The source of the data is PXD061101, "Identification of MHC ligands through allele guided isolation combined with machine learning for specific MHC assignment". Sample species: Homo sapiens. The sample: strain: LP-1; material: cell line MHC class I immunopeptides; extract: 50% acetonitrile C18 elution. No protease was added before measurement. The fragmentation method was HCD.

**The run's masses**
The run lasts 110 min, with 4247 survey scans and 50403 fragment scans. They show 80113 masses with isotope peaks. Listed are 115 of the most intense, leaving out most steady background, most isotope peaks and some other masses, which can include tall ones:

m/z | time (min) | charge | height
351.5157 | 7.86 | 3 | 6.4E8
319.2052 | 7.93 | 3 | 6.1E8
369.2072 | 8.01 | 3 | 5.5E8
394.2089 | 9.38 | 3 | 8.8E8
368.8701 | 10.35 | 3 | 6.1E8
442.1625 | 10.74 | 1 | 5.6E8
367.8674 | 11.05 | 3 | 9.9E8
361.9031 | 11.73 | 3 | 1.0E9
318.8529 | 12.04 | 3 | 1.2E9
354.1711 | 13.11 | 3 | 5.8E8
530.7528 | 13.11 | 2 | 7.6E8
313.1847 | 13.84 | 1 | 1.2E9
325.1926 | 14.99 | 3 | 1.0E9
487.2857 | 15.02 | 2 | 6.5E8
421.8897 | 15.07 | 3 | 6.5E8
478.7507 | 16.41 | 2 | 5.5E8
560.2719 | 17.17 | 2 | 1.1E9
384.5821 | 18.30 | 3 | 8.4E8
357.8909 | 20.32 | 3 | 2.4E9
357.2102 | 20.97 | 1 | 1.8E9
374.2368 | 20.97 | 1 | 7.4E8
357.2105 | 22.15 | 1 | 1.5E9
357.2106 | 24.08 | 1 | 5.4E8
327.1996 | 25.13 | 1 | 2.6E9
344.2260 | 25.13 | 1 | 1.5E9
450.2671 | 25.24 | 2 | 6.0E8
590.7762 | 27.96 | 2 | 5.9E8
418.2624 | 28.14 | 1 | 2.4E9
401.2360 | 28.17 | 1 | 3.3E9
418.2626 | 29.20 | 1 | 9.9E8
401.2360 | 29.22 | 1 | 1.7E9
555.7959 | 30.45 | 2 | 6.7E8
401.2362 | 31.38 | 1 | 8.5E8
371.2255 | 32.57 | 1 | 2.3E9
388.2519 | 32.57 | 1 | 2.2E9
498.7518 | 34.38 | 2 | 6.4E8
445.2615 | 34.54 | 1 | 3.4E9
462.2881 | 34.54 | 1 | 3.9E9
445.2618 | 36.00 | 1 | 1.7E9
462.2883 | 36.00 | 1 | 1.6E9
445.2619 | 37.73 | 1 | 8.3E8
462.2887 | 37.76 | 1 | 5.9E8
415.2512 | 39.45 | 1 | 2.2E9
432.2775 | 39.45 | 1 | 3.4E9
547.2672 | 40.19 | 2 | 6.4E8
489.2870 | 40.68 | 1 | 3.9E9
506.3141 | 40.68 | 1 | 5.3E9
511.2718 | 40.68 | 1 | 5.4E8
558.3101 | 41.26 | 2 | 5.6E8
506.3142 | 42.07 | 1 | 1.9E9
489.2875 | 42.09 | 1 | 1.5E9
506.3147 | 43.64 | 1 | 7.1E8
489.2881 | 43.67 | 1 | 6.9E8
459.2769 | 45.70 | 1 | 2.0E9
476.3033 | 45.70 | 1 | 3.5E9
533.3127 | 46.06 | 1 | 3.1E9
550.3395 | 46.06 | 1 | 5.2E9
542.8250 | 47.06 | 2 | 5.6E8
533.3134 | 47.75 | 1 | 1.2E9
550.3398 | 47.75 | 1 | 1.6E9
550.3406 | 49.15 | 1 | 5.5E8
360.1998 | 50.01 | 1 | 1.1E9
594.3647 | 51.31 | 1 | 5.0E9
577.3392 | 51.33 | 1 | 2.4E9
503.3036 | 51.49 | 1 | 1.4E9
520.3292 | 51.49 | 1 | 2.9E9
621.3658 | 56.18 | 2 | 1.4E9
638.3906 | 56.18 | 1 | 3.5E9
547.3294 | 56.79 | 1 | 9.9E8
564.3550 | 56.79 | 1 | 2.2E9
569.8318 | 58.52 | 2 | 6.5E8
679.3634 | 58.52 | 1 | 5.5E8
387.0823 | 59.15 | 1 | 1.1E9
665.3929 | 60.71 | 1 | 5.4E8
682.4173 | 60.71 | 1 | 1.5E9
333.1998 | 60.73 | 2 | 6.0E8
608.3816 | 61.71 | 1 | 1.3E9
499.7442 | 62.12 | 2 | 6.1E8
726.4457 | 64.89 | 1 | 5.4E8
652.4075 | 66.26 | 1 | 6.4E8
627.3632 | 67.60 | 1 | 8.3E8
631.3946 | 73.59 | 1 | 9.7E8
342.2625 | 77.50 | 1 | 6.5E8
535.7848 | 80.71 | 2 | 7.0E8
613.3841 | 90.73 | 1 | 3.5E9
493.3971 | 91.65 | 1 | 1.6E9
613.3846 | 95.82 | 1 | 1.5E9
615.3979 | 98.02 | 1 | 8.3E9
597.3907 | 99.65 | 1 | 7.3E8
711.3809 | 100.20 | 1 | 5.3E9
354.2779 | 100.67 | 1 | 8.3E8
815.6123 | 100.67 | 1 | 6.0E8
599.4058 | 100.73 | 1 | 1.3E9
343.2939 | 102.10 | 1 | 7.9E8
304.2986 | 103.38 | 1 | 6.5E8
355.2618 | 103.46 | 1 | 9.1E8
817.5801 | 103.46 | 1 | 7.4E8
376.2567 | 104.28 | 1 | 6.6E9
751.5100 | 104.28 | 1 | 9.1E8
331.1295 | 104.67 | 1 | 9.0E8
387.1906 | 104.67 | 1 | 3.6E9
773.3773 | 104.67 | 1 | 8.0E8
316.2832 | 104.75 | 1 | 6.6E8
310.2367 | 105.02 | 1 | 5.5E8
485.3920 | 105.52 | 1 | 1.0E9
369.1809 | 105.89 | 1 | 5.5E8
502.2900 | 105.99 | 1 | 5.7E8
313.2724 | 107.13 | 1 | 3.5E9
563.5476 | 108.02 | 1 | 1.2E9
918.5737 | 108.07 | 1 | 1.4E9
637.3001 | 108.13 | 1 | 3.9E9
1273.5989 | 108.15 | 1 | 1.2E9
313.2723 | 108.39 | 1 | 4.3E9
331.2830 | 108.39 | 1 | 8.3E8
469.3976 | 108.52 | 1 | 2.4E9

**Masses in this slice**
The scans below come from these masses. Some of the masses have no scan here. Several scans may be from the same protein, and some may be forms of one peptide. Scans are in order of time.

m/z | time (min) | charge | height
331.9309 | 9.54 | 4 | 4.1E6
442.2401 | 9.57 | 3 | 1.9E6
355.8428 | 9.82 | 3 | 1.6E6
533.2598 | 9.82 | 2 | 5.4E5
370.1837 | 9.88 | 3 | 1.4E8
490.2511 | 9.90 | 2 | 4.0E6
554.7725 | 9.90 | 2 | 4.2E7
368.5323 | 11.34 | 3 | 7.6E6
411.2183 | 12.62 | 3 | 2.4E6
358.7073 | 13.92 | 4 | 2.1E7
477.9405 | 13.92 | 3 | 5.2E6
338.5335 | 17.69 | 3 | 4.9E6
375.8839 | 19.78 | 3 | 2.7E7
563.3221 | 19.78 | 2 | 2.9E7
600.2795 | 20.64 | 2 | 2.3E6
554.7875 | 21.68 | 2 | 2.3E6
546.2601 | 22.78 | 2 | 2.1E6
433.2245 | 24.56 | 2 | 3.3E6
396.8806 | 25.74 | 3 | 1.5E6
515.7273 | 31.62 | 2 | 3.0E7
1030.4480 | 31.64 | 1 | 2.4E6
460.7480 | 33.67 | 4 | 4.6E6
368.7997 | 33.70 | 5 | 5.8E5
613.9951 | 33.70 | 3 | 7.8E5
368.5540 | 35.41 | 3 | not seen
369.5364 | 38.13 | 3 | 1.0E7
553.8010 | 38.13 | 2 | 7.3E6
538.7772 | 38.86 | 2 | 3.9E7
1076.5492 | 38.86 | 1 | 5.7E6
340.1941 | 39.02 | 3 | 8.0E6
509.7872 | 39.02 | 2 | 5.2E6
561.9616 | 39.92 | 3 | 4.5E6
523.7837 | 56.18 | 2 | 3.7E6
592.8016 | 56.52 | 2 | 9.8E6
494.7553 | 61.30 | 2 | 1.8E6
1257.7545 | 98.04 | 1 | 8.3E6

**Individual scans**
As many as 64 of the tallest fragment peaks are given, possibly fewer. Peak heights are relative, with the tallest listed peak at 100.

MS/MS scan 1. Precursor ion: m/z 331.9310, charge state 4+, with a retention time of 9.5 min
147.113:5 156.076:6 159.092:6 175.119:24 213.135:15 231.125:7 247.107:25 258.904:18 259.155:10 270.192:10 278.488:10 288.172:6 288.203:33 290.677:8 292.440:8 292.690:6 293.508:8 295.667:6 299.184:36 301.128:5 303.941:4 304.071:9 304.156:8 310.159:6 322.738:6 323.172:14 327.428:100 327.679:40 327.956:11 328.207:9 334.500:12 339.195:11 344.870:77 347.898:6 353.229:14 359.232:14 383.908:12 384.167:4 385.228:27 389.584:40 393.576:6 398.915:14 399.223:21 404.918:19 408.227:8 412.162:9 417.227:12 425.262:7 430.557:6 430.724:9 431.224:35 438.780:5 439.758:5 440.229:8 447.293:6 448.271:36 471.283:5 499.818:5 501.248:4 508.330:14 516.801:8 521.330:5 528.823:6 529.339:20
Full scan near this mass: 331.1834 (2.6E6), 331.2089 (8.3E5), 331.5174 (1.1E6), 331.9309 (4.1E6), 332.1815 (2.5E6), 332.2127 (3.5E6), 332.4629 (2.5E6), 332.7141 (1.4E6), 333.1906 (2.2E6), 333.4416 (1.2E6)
What each peak is:
175.119,y1
288.203,y2
425.262,y3
213.135,y3^2
448.271,y6^2
299.184,y6^3
516.801,y7^2
344.870,y7^3
258.904,y7^4
399.223,y8^3
270.192,y2-H2O
439.758,y6-NH3^2
412.162,b3-H2O
327.428,prec-H2O^4
301.128,YH internal
471.283,WRK internal
159.092,immonium W
259.155,y7^4+i
327.679,prec-H2O^4+i
Candidate sequences:
1. EYHWRKHLR | 0.99
Protein: RE1-silencing transcription factor (REST, Q13127)

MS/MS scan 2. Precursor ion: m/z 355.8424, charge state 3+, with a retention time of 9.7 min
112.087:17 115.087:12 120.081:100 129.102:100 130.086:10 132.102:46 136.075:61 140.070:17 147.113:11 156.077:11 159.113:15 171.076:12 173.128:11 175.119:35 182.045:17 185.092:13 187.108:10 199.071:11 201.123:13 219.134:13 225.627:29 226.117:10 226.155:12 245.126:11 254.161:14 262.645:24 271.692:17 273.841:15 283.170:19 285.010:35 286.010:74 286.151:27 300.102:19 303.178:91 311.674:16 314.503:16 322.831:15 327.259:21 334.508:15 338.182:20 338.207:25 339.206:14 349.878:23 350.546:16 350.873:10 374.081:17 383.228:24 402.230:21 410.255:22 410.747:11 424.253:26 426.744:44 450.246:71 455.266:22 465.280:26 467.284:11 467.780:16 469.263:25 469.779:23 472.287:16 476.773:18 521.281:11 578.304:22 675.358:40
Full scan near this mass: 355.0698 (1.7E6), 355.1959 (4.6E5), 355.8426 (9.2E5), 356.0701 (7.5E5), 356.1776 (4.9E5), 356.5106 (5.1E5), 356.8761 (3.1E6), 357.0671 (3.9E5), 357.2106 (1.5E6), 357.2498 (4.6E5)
What each peak is:
175.119,y1
303.178,y2
450.246,y3
225.627,y3^2
521.281,y4
578.304,y5
675.358,y6
338.182,y6^2
402.230,y7^2
286.151,y2-NH3
199.071,b2-CH4SO
334.508,prec-CH4SO^3
226.117,PGA internal
112.087,immonium R-NH3
120.081,immonium F
Candidate sequences:
1. DM(ox)KPGAFQR | 0.99
Protein: Autophagy-related protein 2 homolog B (ATG2B, Q96BY7)

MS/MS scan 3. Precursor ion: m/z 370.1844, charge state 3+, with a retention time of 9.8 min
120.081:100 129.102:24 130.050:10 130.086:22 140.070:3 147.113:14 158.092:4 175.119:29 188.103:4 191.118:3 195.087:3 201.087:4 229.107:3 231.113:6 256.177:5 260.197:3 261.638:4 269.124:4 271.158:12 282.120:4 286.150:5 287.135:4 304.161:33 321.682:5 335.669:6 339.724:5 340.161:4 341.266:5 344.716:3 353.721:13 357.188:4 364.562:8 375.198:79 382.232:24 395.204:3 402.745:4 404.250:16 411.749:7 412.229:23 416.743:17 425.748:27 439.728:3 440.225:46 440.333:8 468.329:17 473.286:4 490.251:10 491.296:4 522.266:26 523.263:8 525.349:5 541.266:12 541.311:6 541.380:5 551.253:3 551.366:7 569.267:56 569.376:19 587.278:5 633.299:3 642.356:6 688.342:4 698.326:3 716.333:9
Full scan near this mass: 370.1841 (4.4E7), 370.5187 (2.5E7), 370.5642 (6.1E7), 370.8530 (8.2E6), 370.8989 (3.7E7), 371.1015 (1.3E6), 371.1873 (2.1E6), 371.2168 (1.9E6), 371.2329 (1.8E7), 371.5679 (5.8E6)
What each peak is:
175.119,y1
304.161,y2
375.198,y3
188.103,y3^2
522.266,y4
261.638,y4^2
439.728,y7^2
490.251,y8^2
587.278,b5
158.092,y1-NH3
286.150,y2-H2O
287.135,y2-NH3
357.188,y3-H2O
633.299,y5-H2O
440.225,b4-H2O
569.267,b5-H2O
716.333,b6-H2O
201.087,AE internal
120.081,immonium F
Candidate sequences:
1. ETRAEFAER | 0.99
Protein: Tropomyosin beta chain (TPM2, P07951) (or a close relative)

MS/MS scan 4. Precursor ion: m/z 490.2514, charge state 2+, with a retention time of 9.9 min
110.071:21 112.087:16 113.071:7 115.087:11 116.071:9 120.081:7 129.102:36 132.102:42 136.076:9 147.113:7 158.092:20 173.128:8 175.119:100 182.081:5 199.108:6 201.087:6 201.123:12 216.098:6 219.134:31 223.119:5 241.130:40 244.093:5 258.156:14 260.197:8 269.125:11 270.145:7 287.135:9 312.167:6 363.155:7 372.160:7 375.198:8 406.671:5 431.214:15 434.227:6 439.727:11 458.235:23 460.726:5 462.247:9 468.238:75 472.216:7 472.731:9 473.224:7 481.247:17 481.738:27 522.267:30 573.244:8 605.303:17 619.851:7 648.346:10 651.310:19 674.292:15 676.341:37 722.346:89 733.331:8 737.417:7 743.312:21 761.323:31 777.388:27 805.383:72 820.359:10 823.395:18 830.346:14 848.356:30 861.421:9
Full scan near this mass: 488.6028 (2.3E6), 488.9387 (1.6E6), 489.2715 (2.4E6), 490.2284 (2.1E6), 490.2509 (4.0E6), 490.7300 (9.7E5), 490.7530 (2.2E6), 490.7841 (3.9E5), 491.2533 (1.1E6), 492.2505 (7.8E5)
Compared with scan 3, the neutral mass is about 129.04 Da lighter. Recurring here: scan 3's y1, y3, y4 and y7^2. Shifted by that mass: scan 3's b5 to 458.235 (b4 here).
What each peak is:
175.119,y1
375.198,y3
522.267,y4
651.310,y5
722.346,y6
439.727,y7^2
258.156,b2
458.235,b4
605.303,b5
676.341,b6
805.383,b7
158.092,y1-NH3
287.135,y2-NH3
861.421,y7-NH3
431.214,y7-NH3^2
241.130,b2-NH3
312.167,b3-NH3
648.346,a6
777.388,a7
481.247,prec-H2O^2
481.738,prec-NH3^2
201.087,AE internal
112.087,immonium R-NH3
120.081,immonium F
Candidate sequences:
1. TRAEFAER | 0.99
Protein: Tropomyosin beta chain (TPM2, P07951) (or a close relative)

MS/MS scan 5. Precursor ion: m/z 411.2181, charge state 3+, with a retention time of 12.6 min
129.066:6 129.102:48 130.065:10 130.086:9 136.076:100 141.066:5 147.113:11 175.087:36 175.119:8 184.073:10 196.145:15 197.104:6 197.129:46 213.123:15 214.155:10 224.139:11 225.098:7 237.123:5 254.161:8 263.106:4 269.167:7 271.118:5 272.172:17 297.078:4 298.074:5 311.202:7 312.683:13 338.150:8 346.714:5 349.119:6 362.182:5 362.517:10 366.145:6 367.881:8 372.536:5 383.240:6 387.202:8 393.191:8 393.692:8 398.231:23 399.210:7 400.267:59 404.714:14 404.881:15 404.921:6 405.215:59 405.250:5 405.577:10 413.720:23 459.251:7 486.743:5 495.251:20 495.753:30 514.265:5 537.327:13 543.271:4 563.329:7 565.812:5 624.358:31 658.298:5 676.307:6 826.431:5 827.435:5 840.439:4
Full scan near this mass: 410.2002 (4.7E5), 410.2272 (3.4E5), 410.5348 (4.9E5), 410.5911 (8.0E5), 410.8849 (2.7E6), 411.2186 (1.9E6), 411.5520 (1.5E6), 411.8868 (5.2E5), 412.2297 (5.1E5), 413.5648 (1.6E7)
What each peak is: no ion series assigned
Candidate sequences: no peptide assigned

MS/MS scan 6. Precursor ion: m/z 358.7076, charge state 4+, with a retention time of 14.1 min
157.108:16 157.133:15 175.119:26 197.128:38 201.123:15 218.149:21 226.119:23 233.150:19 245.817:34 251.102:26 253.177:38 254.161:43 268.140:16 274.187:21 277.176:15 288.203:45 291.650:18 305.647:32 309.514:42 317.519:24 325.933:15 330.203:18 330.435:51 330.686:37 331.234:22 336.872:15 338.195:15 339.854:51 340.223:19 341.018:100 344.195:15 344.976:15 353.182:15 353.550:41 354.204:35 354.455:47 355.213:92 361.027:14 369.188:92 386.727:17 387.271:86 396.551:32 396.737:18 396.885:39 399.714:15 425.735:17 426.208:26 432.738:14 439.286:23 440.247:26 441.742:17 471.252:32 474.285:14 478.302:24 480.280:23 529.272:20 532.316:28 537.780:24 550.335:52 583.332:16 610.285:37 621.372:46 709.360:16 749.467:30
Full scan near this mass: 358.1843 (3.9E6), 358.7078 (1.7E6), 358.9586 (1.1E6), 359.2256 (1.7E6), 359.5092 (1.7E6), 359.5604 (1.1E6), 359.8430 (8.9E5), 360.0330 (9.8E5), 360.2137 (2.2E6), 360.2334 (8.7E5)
What each peak is:
288.203,y2
387.271,y3
550.335,y4
621.372,y5
749.467,y6
439.286,y7^2
532.316,y9^2
355.213,y9^3
254.161,b2
369.188,b3
426.208,b4
441.742,b8^2
432.738,b8-H2O^2
354.204,prec-H2O^4
354.455,prec-H2O^4+i
Candidate sequences:
1. RPDGEKKAYVRL | 0.99
Protein: Large ribosomal subunit protein uL23 (RPL23A, P62750)

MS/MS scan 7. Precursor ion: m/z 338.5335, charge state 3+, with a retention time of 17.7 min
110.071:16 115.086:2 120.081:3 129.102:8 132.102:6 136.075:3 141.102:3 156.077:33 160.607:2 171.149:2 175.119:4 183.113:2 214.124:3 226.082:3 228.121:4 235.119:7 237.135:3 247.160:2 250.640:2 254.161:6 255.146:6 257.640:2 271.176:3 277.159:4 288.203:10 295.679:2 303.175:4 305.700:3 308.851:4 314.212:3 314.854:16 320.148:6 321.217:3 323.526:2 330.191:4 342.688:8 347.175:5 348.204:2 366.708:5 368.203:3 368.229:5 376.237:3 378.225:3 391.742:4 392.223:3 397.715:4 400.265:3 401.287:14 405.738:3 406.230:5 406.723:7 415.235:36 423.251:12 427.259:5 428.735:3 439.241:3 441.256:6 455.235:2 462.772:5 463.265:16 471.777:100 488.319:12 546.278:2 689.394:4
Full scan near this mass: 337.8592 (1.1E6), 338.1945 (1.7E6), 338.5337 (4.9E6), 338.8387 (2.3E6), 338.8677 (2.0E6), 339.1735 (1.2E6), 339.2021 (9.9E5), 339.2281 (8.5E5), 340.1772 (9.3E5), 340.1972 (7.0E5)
What each peak is:
132.102,y1
288.203,y2
401.287,y3
488.319,y4
689.394,y6
423.251,y7^2
471.777,y8^2
314.854,y8^3
439.241,b4
271.176,y2-NH3
462.772,y8-H2O^2
463.265,y8-NH3^2
141.102,a2
368.203,PRN internal
455.235,PRNS internal
Candidate sequences:
1. APRNSSLRL | 0.99
Protein: DENN domain-containing protein 3 (DENND3, A2RUS2)

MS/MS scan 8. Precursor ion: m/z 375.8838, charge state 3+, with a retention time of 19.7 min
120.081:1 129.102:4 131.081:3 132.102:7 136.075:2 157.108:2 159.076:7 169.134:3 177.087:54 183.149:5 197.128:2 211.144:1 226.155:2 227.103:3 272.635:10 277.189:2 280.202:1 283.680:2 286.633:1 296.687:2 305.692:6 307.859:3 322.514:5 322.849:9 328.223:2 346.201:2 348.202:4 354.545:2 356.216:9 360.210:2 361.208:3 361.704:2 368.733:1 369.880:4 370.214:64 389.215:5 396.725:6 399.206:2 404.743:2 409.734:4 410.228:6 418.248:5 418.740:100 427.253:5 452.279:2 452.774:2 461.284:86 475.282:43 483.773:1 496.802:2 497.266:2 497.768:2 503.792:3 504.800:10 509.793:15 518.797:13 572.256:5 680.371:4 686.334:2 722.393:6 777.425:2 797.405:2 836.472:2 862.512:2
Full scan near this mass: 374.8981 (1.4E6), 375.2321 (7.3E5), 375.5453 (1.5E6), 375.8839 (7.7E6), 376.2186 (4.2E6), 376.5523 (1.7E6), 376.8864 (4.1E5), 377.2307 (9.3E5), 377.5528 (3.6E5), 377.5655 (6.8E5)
What each peak is:
177.087,y2
305.692,b5^2
370.214,b6^2
836.472,b7
418.740,b7^2
475.282,b8^2
518.797,b9^2
159.076,y2-H2O
296.687,b5-H2O^2
722.393,b6-NH3
361.208,b6-H2O^2
361.704,b6-NH3^2
409.734,b7-H2O^2
410.228,b7-NH3^2
509.793,b9-H2O^2
369.880,prec-H2O^3
183.149,PI-CO internal
211.144,PI internal
227.103,EP internal
680.371,PRVTEP internal
Candidate sequences:
1. RPRVTEPISA | 0.99
Protein: Apolipoprotein L1 (APOL1, O14791)

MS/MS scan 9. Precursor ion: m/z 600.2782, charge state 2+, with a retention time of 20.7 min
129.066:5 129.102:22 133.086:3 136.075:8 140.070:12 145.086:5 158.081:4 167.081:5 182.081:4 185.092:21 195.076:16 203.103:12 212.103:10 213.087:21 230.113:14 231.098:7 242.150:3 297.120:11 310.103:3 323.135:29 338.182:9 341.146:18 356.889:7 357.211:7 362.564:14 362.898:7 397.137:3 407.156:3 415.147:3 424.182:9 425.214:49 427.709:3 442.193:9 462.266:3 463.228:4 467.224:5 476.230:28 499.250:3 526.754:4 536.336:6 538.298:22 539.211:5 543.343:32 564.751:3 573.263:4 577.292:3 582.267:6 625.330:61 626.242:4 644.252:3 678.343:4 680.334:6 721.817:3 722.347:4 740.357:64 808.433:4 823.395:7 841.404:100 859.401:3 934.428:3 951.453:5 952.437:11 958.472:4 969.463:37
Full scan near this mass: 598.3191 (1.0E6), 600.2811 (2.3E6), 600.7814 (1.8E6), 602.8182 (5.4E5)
What each peak is:
182.081,y1
338.182,y2
425.214,y3
538.298,y4
625.330,y5
740.357,y6
841.404,y7
969.463,y8
231.098,b2
722.347,y6-H2O
823.395,y7-H2O
951.453,y8-H2O
952.437,y8-NH3
476.230,y8-H2O^2
526.754,y9-H2O^2
213.087,b2-H2O
341.146,b3-H2O
442.193,b4-H2O
644.252,b6-H2O
203.103,a2
212.103,TQ-H2O internal
230.113,TQ internal
136.075,immonium Y
Candidate sequences:
1. ETQTDSISRY | 0.99
Protein: Protein phosphatase 1 regulatory subunit 12A (PPP1R12A, O14974)

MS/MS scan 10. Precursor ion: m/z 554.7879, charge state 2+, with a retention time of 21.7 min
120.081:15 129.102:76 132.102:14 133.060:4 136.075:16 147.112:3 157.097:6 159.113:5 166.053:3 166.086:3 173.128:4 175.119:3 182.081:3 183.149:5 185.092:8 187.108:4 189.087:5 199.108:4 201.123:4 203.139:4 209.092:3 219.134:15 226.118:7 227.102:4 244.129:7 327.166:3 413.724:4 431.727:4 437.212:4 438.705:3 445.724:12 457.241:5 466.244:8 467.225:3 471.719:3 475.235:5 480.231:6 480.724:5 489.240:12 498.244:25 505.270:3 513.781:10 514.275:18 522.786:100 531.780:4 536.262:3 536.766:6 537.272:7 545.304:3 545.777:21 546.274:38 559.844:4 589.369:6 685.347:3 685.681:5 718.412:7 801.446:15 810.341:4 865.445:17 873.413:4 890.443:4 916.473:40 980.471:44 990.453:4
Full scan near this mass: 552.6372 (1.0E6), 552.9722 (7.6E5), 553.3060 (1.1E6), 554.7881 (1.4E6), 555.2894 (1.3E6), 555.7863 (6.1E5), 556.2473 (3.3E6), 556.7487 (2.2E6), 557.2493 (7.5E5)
What each peak is:
132.102,y1
219.134,y2
589.369,y5
718.412,y6
865.445,y7
980.471,y8
244.129,b2
890.443,b7
445.724,b7^2
489.240,b8^2
201.123,y2-H2O
801.446,y7-CH4SO
916.473,y8-CH4SO
226.118,b2-H2O
227.102,b2-NH3
327.166,b3-CH4SO
873.413,b7-NH3
437.212,b7-NH3^2
480.231,b8-H2O^2
480.724,b8-NH3^2
522.786,prec-CH4SO^2
545.777,prec-H2O^2
546.274,prec-NH3^2
Candidate sequences:
1. KDM(ox)ERLTSL | 0.99
Protein: Protein SON (SON, P18583)

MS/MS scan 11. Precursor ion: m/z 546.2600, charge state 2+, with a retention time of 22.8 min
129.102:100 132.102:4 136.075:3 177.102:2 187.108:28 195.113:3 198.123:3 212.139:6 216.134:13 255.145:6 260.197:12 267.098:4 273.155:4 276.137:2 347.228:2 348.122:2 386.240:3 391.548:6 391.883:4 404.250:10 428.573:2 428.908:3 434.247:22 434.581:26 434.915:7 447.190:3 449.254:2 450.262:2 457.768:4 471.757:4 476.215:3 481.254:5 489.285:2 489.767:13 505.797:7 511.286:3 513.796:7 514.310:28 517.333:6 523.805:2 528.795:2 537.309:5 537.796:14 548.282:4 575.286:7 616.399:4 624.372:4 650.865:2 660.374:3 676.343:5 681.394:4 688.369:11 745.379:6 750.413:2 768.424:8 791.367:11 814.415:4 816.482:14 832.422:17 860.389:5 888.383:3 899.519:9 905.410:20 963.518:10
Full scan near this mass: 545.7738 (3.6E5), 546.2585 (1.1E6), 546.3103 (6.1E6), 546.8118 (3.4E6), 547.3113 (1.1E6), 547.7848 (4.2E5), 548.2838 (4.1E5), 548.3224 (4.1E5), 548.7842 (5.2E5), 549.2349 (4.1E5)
What each peak is:
187.108,y2
548.282,b4
676.343,b5
791.367,b6
905.410,b7
888.383,b7-NH3
136.075,immonium Y
Candidate sequences:
1. DRYLQDNPA | 0.70
Protein: Lanosterol 14-alpha demethylase (CYP51A1, Q16850), if the peptide is right
Likely interfering peptide: KM(ox)AEVIGSKL, 2+, precursor 546.31. Ions: y1 132.102, y2 260.197, b2 276.137, y3 347.228, y4 404.250, b4 476.215, y5 517.333, b5 575.286, y6 616.399, b6 688.369, y8 816.482, b8 832.422, y9 963.518

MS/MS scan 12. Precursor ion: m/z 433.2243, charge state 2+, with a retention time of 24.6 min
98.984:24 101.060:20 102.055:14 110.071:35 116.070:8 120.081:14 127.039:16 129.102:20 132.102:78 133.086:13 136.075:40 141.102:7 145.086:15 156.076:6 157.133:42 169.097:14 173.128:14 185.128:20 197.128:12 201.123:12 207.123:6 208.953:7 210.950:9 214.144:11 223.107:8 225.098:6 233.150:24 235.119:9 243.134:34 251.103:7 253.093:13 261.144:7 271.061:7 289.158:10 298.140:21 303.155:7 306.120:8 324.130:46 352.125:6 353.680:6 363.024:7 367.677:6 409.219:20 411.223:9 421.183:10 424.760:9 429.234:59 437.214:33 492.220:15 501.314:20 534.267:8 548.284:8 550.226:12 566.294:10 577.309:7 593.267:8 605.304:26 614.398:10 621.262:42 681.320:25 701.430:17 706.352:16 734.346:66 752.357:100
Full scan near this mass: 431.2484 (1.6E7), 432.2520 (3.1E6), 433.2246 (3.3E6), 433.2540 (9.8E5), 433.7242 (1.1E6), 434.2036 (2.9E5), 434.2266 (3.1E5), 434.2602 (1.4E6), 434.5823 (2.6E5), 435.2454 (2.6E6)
What each peak is:
132.102,y1
261.144,y2
429.234,y4
566.294,y5
681.320,y6
752.357,y7
185.128,b2
437.214,b4
534.267,b5
605.304,b6
303.155,b6^2
734.346,b7
367.677,b7^2
243.134,y2-H2O
411.223,y4-H2O
548.284,y5-H2O
157.133,a2
409.219,a4
577.309,a6
706.352,a7
141.102,PA-CO internal
169.097,PA internal
207.123,HP-CO internal
225.098,DH-CO internal
235.119,HP internal
253.093,DH internal
298.140,PAE internal
324.130,ADH internal
421.183,ADHP internal
102.055,immonium E
110.071,immonium H
Candidate sequences:
1. IADHPAEL | 0.99
Protein: Runt-related transcription factor 2 (RUNX2, Q13950)

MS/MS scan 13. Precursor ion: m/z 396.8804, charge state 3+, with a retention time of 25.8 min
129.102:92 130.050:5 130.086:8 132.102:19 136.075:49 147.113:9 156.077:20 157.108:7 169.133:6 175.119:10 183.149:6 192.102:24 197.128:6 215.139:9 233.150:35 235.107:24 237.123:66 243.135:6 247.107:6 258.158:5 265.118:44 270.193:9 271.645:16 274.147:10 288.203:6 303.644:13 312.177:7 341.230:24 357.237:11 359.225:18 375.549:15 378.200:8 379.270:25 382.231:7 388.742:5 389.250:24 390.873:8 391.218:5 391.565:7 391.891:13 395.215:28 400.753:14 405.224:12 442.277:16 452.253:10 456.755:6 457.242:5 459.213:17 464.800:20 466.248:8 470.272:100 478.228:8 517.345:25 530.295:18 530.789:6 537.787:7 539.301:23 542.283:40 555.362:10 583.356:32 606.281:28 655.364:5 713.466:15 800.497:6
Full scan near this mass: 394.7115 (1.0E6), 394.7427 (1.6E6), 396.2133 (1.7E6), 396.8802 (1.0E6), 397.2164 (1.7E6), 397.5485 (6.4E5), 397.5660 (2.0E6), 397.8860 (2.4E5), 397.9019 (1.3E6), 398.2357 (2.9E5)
What each peak is:
156.077,y1
312.177,y2
459.213,y3
606.281,y4
303.644,y4^2
270.193,b2
341.230,b3
470.272,b4
583.356,b5
395.215,y3-CH4SO
542.283,y4-CH4SO
271.645,y4-CH4SO^2
655.364,y5-CH4SO
442.277,a4
555.362,a5
375.549,prec-CH4SO^3
390.873,prec-H2O^3
Candidate sequences:
1. RIAEIFM(ox)RH | 0.99
Protein: Peroxisomal 2,4-dienoyl-CoA reductase [(3E)-enoyl-CoA-producing] (DECR2, Q9NUI1)

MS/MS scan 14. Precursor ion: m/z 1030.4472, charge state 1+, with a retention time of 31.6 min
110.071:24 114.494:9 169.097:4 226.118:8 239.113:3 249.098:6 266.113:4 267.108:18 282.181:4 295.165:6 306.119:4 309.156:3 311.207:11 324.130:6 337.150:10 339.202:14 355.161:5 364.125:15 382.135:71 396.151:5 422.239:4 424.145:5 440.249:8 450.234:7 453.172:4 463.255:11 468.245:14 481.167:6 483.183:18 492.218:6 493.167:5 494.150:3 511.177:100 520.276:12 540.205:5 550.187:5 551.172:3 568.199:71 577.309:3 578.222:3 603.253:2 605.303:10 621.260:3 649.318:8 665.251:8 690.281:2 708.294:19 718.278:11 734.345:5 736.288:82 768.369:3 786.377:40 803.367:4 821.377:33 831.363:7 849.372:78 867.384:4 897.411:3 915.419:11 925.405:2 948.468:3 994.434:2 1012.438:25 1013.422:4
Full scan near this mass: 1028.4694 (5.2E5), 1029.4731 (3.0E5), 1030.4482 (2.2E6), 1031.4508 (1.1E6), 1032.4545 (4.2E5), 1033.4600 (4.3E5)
What each peak is:
295.165,y2
463.255,y4
520.276,y5
649.318,y6
786.377,y7
915.419,y8
382.135,b3
511.177,b4
568.199,b5
665.251,b6
736.288,b7
849.372,b8
768.369,y7-H2O
897.411,y8-H2O
493.167,b4-H2O
550.187,b5-H2O
718.278,b7-H2O
831.363,b8-H2O
483.183,a4
540.205,a5
708.294,a7
821.377,a8
1012.438,prec-H2O
1013.422,prec-NH3
169.097,PA internal
226.118,GPA internal
239.113,EH-CO internal
249.098,EH-H2O internal
267.108,EH internal
282.181,PAL internal
306.119,HEG-H2O internal
324.130,HEG internal
339.202,GPAL internal
355.161,EGPA internal
396.151,EHE internal
453.172,EHEG internal
110.071,immonium H
Candidate sequences:
1. DEHEGPALY | 0.99
Protein: Proteasome subunit beta type-2 (PSMB2, P49721)

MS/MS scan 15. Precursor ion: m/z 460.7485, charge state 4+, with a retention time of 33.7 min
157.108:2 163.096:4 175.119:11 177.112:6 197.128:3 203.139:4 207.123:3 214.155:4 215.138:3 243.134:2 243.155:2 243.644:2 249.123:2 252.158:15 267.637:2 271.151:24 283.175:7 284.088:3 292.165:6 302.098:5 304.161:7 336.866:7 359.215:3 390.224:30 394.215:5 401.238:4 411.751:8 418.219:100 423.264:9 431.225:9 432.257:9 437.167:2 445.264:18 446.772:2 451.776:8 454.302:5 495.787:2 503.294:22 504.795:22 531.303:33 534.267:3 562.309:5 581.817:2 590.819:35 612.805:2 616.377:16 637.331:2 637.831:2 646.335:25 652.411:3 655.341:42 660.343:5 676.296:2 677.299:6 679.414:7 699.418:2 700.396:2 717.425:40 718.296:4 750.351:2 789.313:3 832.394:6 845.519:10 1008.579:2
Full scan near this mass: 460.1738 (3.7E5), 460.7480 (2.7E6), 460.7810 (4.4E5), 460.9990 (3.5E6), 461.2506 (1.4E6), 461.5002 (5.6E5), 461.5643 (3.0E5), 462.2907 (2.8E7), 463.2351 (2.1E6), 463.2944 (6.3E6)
What each peak is:
175.119,y1
304.161,y2
432.257,y3
503.294,y4
616.377,y5
717.425,y6
359.215,y6^2
845.519,y7
423.264,y7^2
1008.579,y8
504.795,y8^2
336.866,y8^3
562.309,y9^2
590.819,y10^2
394.215,y10^3
655.341,y11^2
271.151,b2
418.219,b3
531.303,b4
660.343,b5
832.394,b7
612.805,b10^2
157.108,y1-H2O
699.418,y6-H2O
700.396,y6-NH3
495.787,y8-H2O^2
581.817,y10-H2O^2
646.335,y11-H2O^2
243.155,a2
390.224,a3
197.128,TI-H2O internal
215.138,TI internal
243.134,IE internal
284.088,EGD-H2O internal
292.165,YK internal
302.098,EGD internal
Candidate sequences:
1. RNFIEGDYKTIAKER | 0.99
Protein: Endophilin-B1 (SH3GLB1, Q9Y371)

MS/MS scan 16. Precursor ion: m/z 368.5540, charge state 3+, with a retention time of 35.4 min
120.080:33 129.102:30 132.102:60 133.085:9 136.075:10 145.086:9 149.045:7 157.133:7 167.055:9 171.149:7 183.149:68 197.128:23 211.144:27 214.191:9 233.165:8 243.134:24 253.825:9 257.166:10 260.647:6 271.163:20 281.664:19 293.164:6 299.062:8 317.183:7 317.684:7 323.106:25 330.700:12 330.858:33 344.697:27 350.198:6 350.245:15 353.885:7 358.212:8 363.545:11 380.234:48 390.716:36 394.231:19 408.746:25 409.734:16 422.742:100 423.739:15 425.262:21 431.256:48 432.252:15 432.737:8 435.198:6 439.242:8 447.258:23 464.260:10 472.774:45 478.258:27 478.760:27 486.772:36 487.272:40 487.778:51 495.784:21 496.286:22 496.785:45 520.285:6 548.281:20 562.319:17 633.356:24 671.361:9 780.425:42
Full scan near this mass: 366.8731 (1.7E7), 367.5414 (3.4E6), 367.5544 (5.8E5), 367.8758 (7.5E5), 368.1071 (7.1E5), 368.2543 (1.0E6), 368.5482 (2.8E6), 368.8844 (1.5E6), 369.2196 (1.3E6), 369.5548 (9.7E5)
What each peak is:
132.102,y1
425.262,y3
562.319,y4
281.664,y4^2
633.356,y5
317.183,y5^2
780.425,y6
390.716,y6^2
447.258,y7^2
495.784,y8^2
330.858,y8^3
211.144,b2
487.272,y8-NH3^2
183.149,a2
358.212,PIF internal
120.080,immonium F
496.286,y8^2+i
Candidate sequences:
1. LPIFAHHRL | 0.99
Protein: E3 ubiquitin-protein ligase LRSAM1 (LRSAM1, Q6UWE0)

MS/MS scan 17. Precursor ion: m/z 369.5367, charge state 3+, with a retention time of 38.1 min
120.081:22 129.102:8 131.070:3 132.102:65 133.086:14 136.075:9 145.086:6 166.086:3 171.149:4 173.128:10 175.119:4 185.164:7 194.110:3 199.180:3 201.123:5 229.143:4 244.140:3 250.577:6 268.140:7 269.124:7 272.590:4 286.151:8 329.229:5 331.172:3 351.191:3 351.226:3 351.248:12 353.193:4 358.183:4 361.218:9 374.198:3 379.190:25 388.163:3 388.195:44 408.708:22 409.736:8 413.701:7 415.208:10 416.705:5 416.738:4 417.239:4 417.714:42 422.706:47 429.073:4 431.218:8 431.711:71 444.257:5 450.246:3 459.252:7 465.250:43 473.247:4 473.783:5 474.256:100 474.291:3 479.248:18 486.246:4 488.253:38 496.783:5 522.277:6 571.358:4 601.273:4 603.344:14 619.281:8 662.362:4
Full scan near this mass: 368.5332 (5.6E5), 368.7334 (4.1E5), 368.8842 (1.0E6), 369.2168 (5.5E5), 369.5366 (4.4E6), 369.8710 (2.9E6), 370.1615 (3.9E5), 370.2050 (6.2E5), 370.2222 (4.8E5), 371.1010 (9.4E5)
What each peak is:
132.102,y1
603.344,y5
286.151,b2
619.281,b5
388.195,b6^2
431.711,b7^2
488.253,b8^2
268.140,b2-H2O
269.124,b2-NH3
415.208,b3-H2O
486.246,b4-H2O
601.273,b5-H2O
379.190,b6-H2O^2
422.706,b7-H2O^2
479.248,b8-H2O^2
173.128,SL-CO internal
201.123,SL internal
244.140,RS internal
120.081,immonium F
Candidate sequences:
1. ERFADRSLL | 0.99
Protein: Protein phosphatase 1 regulatory subunit 12A (PPP1R12A, O14974)

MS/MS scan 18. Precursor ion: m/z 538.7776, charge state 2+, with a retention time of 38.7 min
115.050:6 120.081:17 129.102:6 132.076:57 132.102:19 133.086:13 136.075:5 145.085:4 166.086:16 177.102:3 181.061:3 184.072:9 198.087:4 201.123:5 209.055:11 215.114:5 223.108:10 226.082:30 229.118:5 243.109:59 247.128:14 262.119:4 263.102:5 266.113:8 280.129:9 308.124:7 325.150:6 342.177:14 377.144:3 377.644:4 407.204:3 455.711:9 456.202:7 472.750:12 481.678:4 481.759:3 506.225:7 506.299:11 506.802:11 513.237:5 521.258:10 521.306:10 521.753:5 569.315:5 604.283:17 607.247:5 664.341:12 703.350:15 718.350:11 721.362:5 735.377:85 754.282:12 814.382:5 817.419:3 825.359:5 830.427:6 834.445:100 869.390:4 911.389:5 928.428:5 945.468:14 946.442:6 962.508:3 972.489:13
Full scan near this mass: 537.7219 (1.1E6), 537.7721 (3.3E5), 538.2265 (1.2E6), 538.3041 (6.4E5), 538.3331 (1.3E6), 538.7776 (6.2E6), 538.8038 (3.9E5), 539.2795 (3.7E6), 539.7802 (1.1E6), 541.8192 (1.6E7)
What each peak is:
132.102,y1
247.128,y2
664.341,y5
735.377,y6
834.445,y7
962.508,y8
481.759,y8^2
243.109,b2
342.177,b3
569.315,b5
830.427,b7
229.118,y2-H2O
718.350,y6-NH3
817.419,y7-NH3
472.750,y8-H2O^2
226.082,b2-NH3
325.150,b3-NH3
407.204,b7-NH3^2
928.428,b8-NH3
215.114,a2
262.119,FN internal
377.144,FND internal
120.081,immonium F
Candidate sequences:
1. NQVARFNDL | 0.99
Protein: Runt-related transcription factor 2 (RUNX2, Q13950) (or a close relative)

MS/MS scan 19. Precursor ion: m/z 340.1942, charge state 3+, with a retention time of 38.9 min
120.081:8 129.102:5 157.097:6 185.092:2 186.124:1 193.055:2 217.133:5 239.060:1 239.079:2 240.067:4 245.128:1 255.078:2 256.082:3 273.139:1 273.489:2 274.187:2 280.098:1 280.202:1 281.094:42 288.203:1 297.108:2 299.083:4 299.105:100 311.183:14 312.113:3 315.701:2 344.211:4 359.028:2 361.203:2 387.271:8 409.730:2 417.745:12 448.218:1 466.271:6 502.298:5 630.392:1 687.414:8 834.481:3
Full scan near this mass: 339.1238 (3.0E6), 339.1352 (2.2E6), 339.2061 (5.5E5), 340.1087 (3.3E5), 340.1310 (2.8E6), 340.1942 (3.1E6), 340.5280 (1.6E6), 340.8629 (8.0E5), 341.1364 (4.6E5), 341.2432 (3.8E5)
What each peak is:
288.203,y2
387.271,y3
502.298,y4
630.392,y5
315.701,y5^2
687.414,y6
344.211,y6^2
834.481,y7
417.745,y7^2
466.271,y8^2
311.183,y8^3
185.092,b2
157.097,a2
448.218,FGKD internal
120.081,immonium F
Candidate sequences:
1. SPFGKDVRL | 0.99
Protein: Putative ATP-dependent DNA helicase DDX12 (DDX12P, Q92771) (or a close relative)

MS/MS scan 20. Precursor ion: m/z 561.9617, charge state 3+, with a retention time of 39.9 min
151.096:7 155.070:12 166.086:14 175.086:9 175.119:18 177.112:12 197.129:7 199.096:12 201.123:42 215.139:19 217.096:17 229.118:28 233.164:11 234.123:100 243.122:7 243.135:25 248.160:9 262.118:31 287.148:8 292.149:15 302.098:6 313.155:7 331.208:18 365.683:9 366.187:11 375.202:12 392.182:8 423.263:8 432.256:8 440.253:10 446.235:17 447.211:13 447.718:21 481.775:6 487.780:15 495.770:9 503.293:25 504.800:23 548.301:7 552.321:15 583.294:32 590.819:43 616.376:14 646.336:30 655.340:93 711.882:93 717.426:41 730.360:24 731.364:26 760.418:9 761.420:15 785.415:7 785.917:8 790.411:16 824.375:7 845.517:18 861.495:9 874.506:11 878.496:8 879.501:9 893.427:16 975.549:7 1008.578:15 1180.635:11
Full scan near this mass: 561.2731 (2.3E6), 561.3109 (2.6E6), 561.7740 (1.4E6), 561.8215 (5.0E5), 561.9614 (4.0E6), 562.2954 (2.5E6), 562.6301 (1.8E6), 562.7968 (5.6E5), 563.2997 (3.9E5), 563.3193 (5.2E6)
Against scan 15, this peptide measures about 156.10 Da lighter. Shared peaks include that scan's y5, y6, y7, y7^2, y8, y8^2, y10^2 and y11^2. Moved by the same mass: scan 15's b3 to 262.118 (b2 here), b4 to 375.202 (b3 here).
What each peak is:
175.119,y1
432.256,y3
503.293,y4
616.376,y5
717.426,y6
845.517,y7
423.263,y7^2
1008.578,y8
504.800,y8^2
1180.635,y10
590.819,y10^2
655.340,y11^2
711.882,y12^2
785.415,y13^2
262.118,b2
375.202,b3
646.336,y11-H2O^2
234.123,a2
197.129,TI-H2O internal
215.139,TI internal
243.135,IE internal
302.098,EGD internal
785.917,y13^2+i
Candidate sequences:
1. NFIEGDYKTIAKER | 0.99
Protein: Endophilin-B1 (SH3GLB1, Q9Y371)

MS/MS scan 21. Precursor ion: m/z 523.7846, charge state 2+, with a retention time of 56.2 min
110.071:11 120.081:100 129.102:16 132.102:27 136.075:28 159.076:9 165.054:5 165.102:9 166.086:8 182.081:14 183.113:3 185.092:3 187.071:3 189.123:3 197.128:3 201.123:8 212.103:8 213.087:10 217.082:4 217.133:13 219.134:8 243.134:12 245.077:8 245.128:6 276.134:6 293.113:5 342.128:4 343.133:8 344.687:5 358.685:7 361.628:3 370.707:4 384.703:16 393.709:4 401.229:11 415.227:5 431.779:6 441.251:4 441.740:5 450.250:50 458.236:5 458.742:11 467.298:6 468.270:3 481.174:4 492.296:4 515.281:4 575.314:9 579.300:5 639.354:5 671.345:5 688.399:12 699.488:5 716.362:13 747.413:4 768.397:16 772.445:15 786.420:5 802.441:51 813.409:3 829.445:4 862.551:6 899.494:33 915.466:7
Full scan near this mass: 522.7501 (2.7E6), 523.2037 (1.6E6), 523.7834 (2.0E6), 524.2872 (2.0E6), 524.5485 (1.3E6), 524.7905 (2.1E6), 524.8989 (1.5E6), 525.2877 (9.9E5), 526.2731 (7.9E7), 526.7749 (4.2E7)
What each peak is:
132.102,y1
575.314,y5
688.399,y6
802.441,y7
899.494,y8
450.250,y8^2
245.128,b2
786.420,b7
915.466,b8
458.236,b8^2
243.134,y2-H2O
441.740,y8-NH3^2
217.133,a2
159.076,SA internal
212.103,PN internal
639.354,PNIRSA internal
120.081,immonium F
Candidate sequences:
1. FPNIRSAEL | 0.99
Protein: Putative ATP-dependent DNA helicase DDX12 (DDX12P, Q92771) (or a close relative)

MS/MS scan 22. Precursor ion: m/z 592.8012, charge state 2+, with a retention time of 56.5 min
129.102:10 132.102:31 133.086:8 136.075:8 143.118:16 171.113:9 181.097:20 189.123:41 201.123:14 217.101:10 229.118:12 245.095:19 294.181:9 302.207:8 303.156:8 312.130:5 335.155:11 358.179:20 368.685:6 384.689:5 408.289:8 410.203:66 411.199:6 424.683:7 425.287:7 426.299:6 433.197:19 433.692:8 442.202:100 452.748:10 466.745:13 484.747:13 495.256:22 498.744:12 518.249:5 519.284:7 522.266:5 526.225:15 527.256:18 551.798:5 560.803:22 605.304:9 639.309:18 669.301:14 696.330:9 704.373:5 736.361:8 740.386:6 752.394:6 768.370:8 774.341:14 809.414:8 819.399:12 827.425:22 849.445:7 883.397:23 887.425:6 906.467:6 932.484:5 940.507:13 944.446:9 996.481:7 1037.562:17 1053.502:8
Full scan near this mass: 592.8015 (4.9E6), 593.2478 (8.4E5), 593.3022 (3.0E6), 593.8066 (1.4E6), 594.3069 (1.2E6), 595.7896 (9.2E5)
What each peak is:
132.102,y1
189.123,y2
302.207,y3
740.386,y7
827.425,y8
940.507,y9
1037.562,y10
519.284,y10^2
245.095,b2
358.179,b3
669.301,b6
335.155,b6^2
768.370,b7
384.689,b7^2
883.397,b8
442.202,b8^2
996.481,b9
498.744,b9^2
1053.502,b10
527.256,b10^2
171.113,y2-H2O
809.414,y8-H2O
181.097,b2-CH4SO
294.181,b3-CH4SO
605.304,b6-CH4SO
704.373,b7-CH4SO
819.399,b8-CH4SO
433.197,b8-H2O^2
932.484,b9-CH4SO
518.249,b10-H2O^2
217.101,a2
560.803,prec-CH4SO^2
201.123,IS internal
229.118,DL internal
312.130,SSH internal
411.199,SSHV internal
522.266,PISSH internal
Candidate sequences:
1. M(ox)PISSHVDLGL | 0.99
Protein: ATPase family gene 2 protein homolog B (AFG2B, Q9BVQ7)

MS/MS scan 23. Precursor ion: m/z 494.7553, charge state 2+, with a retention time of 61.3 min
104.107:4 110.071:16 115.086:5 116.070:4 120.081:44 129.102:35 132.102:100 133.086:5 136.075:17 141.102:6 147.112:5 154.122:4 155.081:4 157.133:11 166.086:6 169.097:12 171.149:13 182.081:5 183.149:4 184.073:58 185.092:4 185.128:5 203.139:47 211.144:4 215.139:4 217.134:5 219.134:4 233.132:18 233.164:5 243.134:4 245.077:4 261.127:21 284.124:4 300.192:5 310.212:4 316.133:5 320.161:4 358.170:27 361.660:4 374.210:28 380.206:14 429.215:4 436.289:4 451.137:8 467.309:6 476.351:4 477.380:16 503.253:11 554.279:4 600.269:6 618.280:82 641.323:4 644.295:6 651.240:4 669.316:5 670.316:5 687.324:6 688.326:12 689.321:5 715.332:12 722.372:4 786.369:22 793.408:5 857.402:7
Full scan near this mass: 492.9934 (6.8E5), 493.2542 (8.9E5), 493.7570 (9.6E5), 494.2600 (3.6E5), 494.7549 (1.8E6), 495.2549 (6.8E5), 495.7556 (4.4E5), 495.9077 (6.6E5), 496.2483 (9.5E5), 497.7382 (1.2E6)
What each peak is:
132.102,y1
203.139,y2
261.127,b2
374.210,b3
503.253,b4
618.280,b5
715.332,b6
786.369,b7
857.402,b8
185.128,y2-H2O
310.212,b3-CH4SO
554.279,b5-CH4SO
600.269,b5-H2O
722.372,b7-CH4SO
793.408,b8-CH4SO
233.132,a2
141.102,PA-CO internal
169.097,PA internal
215.139,IE-CO internal
243.134,IE internal
245.077,ED internal
284.124,DPA internal
Candidate sequences:
1. M(ox)IIEDPAAL | 0.99
Protein: HMG box transcription factor BBX (BBX, Q8WY36)

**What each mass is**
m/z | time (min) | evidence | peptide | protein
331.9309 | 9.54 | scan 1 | EYHWRKHLR | REST
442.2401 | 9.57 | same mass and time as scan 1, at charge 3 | EYHWRKHLR | REST
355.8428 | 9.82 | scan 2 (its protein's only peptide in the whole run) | DM(ox)KPGAFQR | ATG2B (rests on one peptide)
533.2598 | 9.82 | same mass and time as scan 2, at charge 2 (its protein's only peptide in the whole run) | DM(ox)KPGAFQR | ATG2B (rests on one peptide)
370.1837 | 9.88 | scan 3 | ETRAEFAER | TPM2 (or a close relative)
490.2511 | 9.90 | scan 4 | TRAEFAER | TPM2 (or a close relative)
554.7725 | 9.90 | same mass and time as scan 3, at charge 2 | ETRAEFAER | TPM2 (or a close relative)
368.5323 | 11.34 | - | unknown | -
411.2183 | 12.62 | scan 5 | unknown | -
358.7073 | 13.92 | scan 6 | RPDGEKKAYVRL | RPL23A
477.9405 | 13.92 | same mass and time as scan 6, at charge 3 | RPDGEKKAYVRL | RPL23A
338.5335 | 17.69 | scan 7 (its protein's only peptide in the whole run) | APRNSSLRL | DENND3 (rests on one peptide)
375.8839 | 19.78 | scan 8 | RPRVTEPISA | APOL1
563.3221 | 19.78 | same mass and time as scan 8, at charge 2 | RPRVTEPISA | APOL1
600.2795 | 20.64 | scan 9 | ETQTDSISRY | PPP1R12A
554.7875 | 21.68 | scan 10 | KDM(ox)ERLTSL | SON
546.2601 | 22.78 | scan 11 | DRYLQDNPA (uncertain) | CYP51A1, if the peptide is right
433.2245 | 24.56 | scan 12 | IADHPAEL | RUNX2
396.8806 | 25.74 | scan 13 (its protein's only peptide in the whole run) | RIAEIFM(ox)RH | DECR2 (rests on one peptide)
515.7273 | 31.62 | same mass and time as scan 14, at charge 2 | DEHEGPALY | PSMB2
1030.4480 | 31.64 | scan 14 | DEHEGPALY | PSMB2
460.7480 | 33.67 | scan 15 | RNFIEGDYKTIAKER | SH3GLB1
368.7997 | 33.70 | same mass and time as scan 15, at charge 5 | RNFIEGDYKTIAKER | SH3GLB1
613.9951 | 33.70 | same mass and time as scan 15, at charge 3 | RNFIEGDYKTIAKER | SH3GLB1
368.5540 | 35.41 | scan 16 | LPIFAHHRL | LRSAM1
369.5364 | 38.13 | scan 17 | ERFADRSLL | PPP1R12A
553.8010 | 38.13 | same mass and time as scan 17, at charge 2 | ERFADRSLL | PPP1R12A
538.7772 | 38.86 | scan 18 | NQVARFNDL | RUNX2 (or a close relative)
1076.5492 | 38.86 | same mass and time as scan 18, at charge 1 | NQVARFNDL | RUNX2 (or a close relative)
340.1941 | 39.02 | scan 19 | SPFGKDVRL | DDX12P (or a close relative)
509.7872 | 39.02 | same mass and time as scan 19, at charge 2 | SPFGKDVRL | DDX12P (or a close relative)
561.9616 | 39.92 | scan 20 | NFIEGDYKTIAKER | SH3GLB1
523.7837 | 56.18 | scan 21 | FPNIRSAEL | DDX12P (or a close relative)
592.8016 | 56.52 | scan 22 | M(ox)PISSHVDLGL | AFG2B
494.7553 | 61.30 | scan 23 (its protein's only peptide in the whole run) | M(ox)IIEDPAAL | BBX (rests on one peptide)
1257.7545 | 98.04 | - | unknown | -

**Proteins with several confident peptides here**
- Scans 3 and 4: 2 peptides of Tropomyosin beta chain (TPM2, P07951). These scans cover residues 236-244 of its 284 residues. Each could also come from a close relative.
- Scans 9 and 17: 2 peptides of Protein phosphatase 1 regulatory subunit 12A (PPP1R12A, O14974). These scans cover residues 881-890 and 972-980 of its 1030 residues.
- Scans 12 and 18: 2 peptides of Runt-related transcription factor 2 (RUNX2, Q13950). These scans cover residues 106-113 and 177-185 of its 521 residues. 1 of the peptides could also come from a close relative.
- Scans 15 and 20: 2 peptides of Endophilin-B1 (SH3GLB1, Q9Y371). These scans cover residues 148-162 of its 365 residues.
- Scans 19 and 21: 2 peptides of Putative ATP-dependent DNA helicase DDX12 (DDX12P, Q92771). These scans cover residues 268-276 and 819-827 of its 950 residues. Each could also come from a close relative.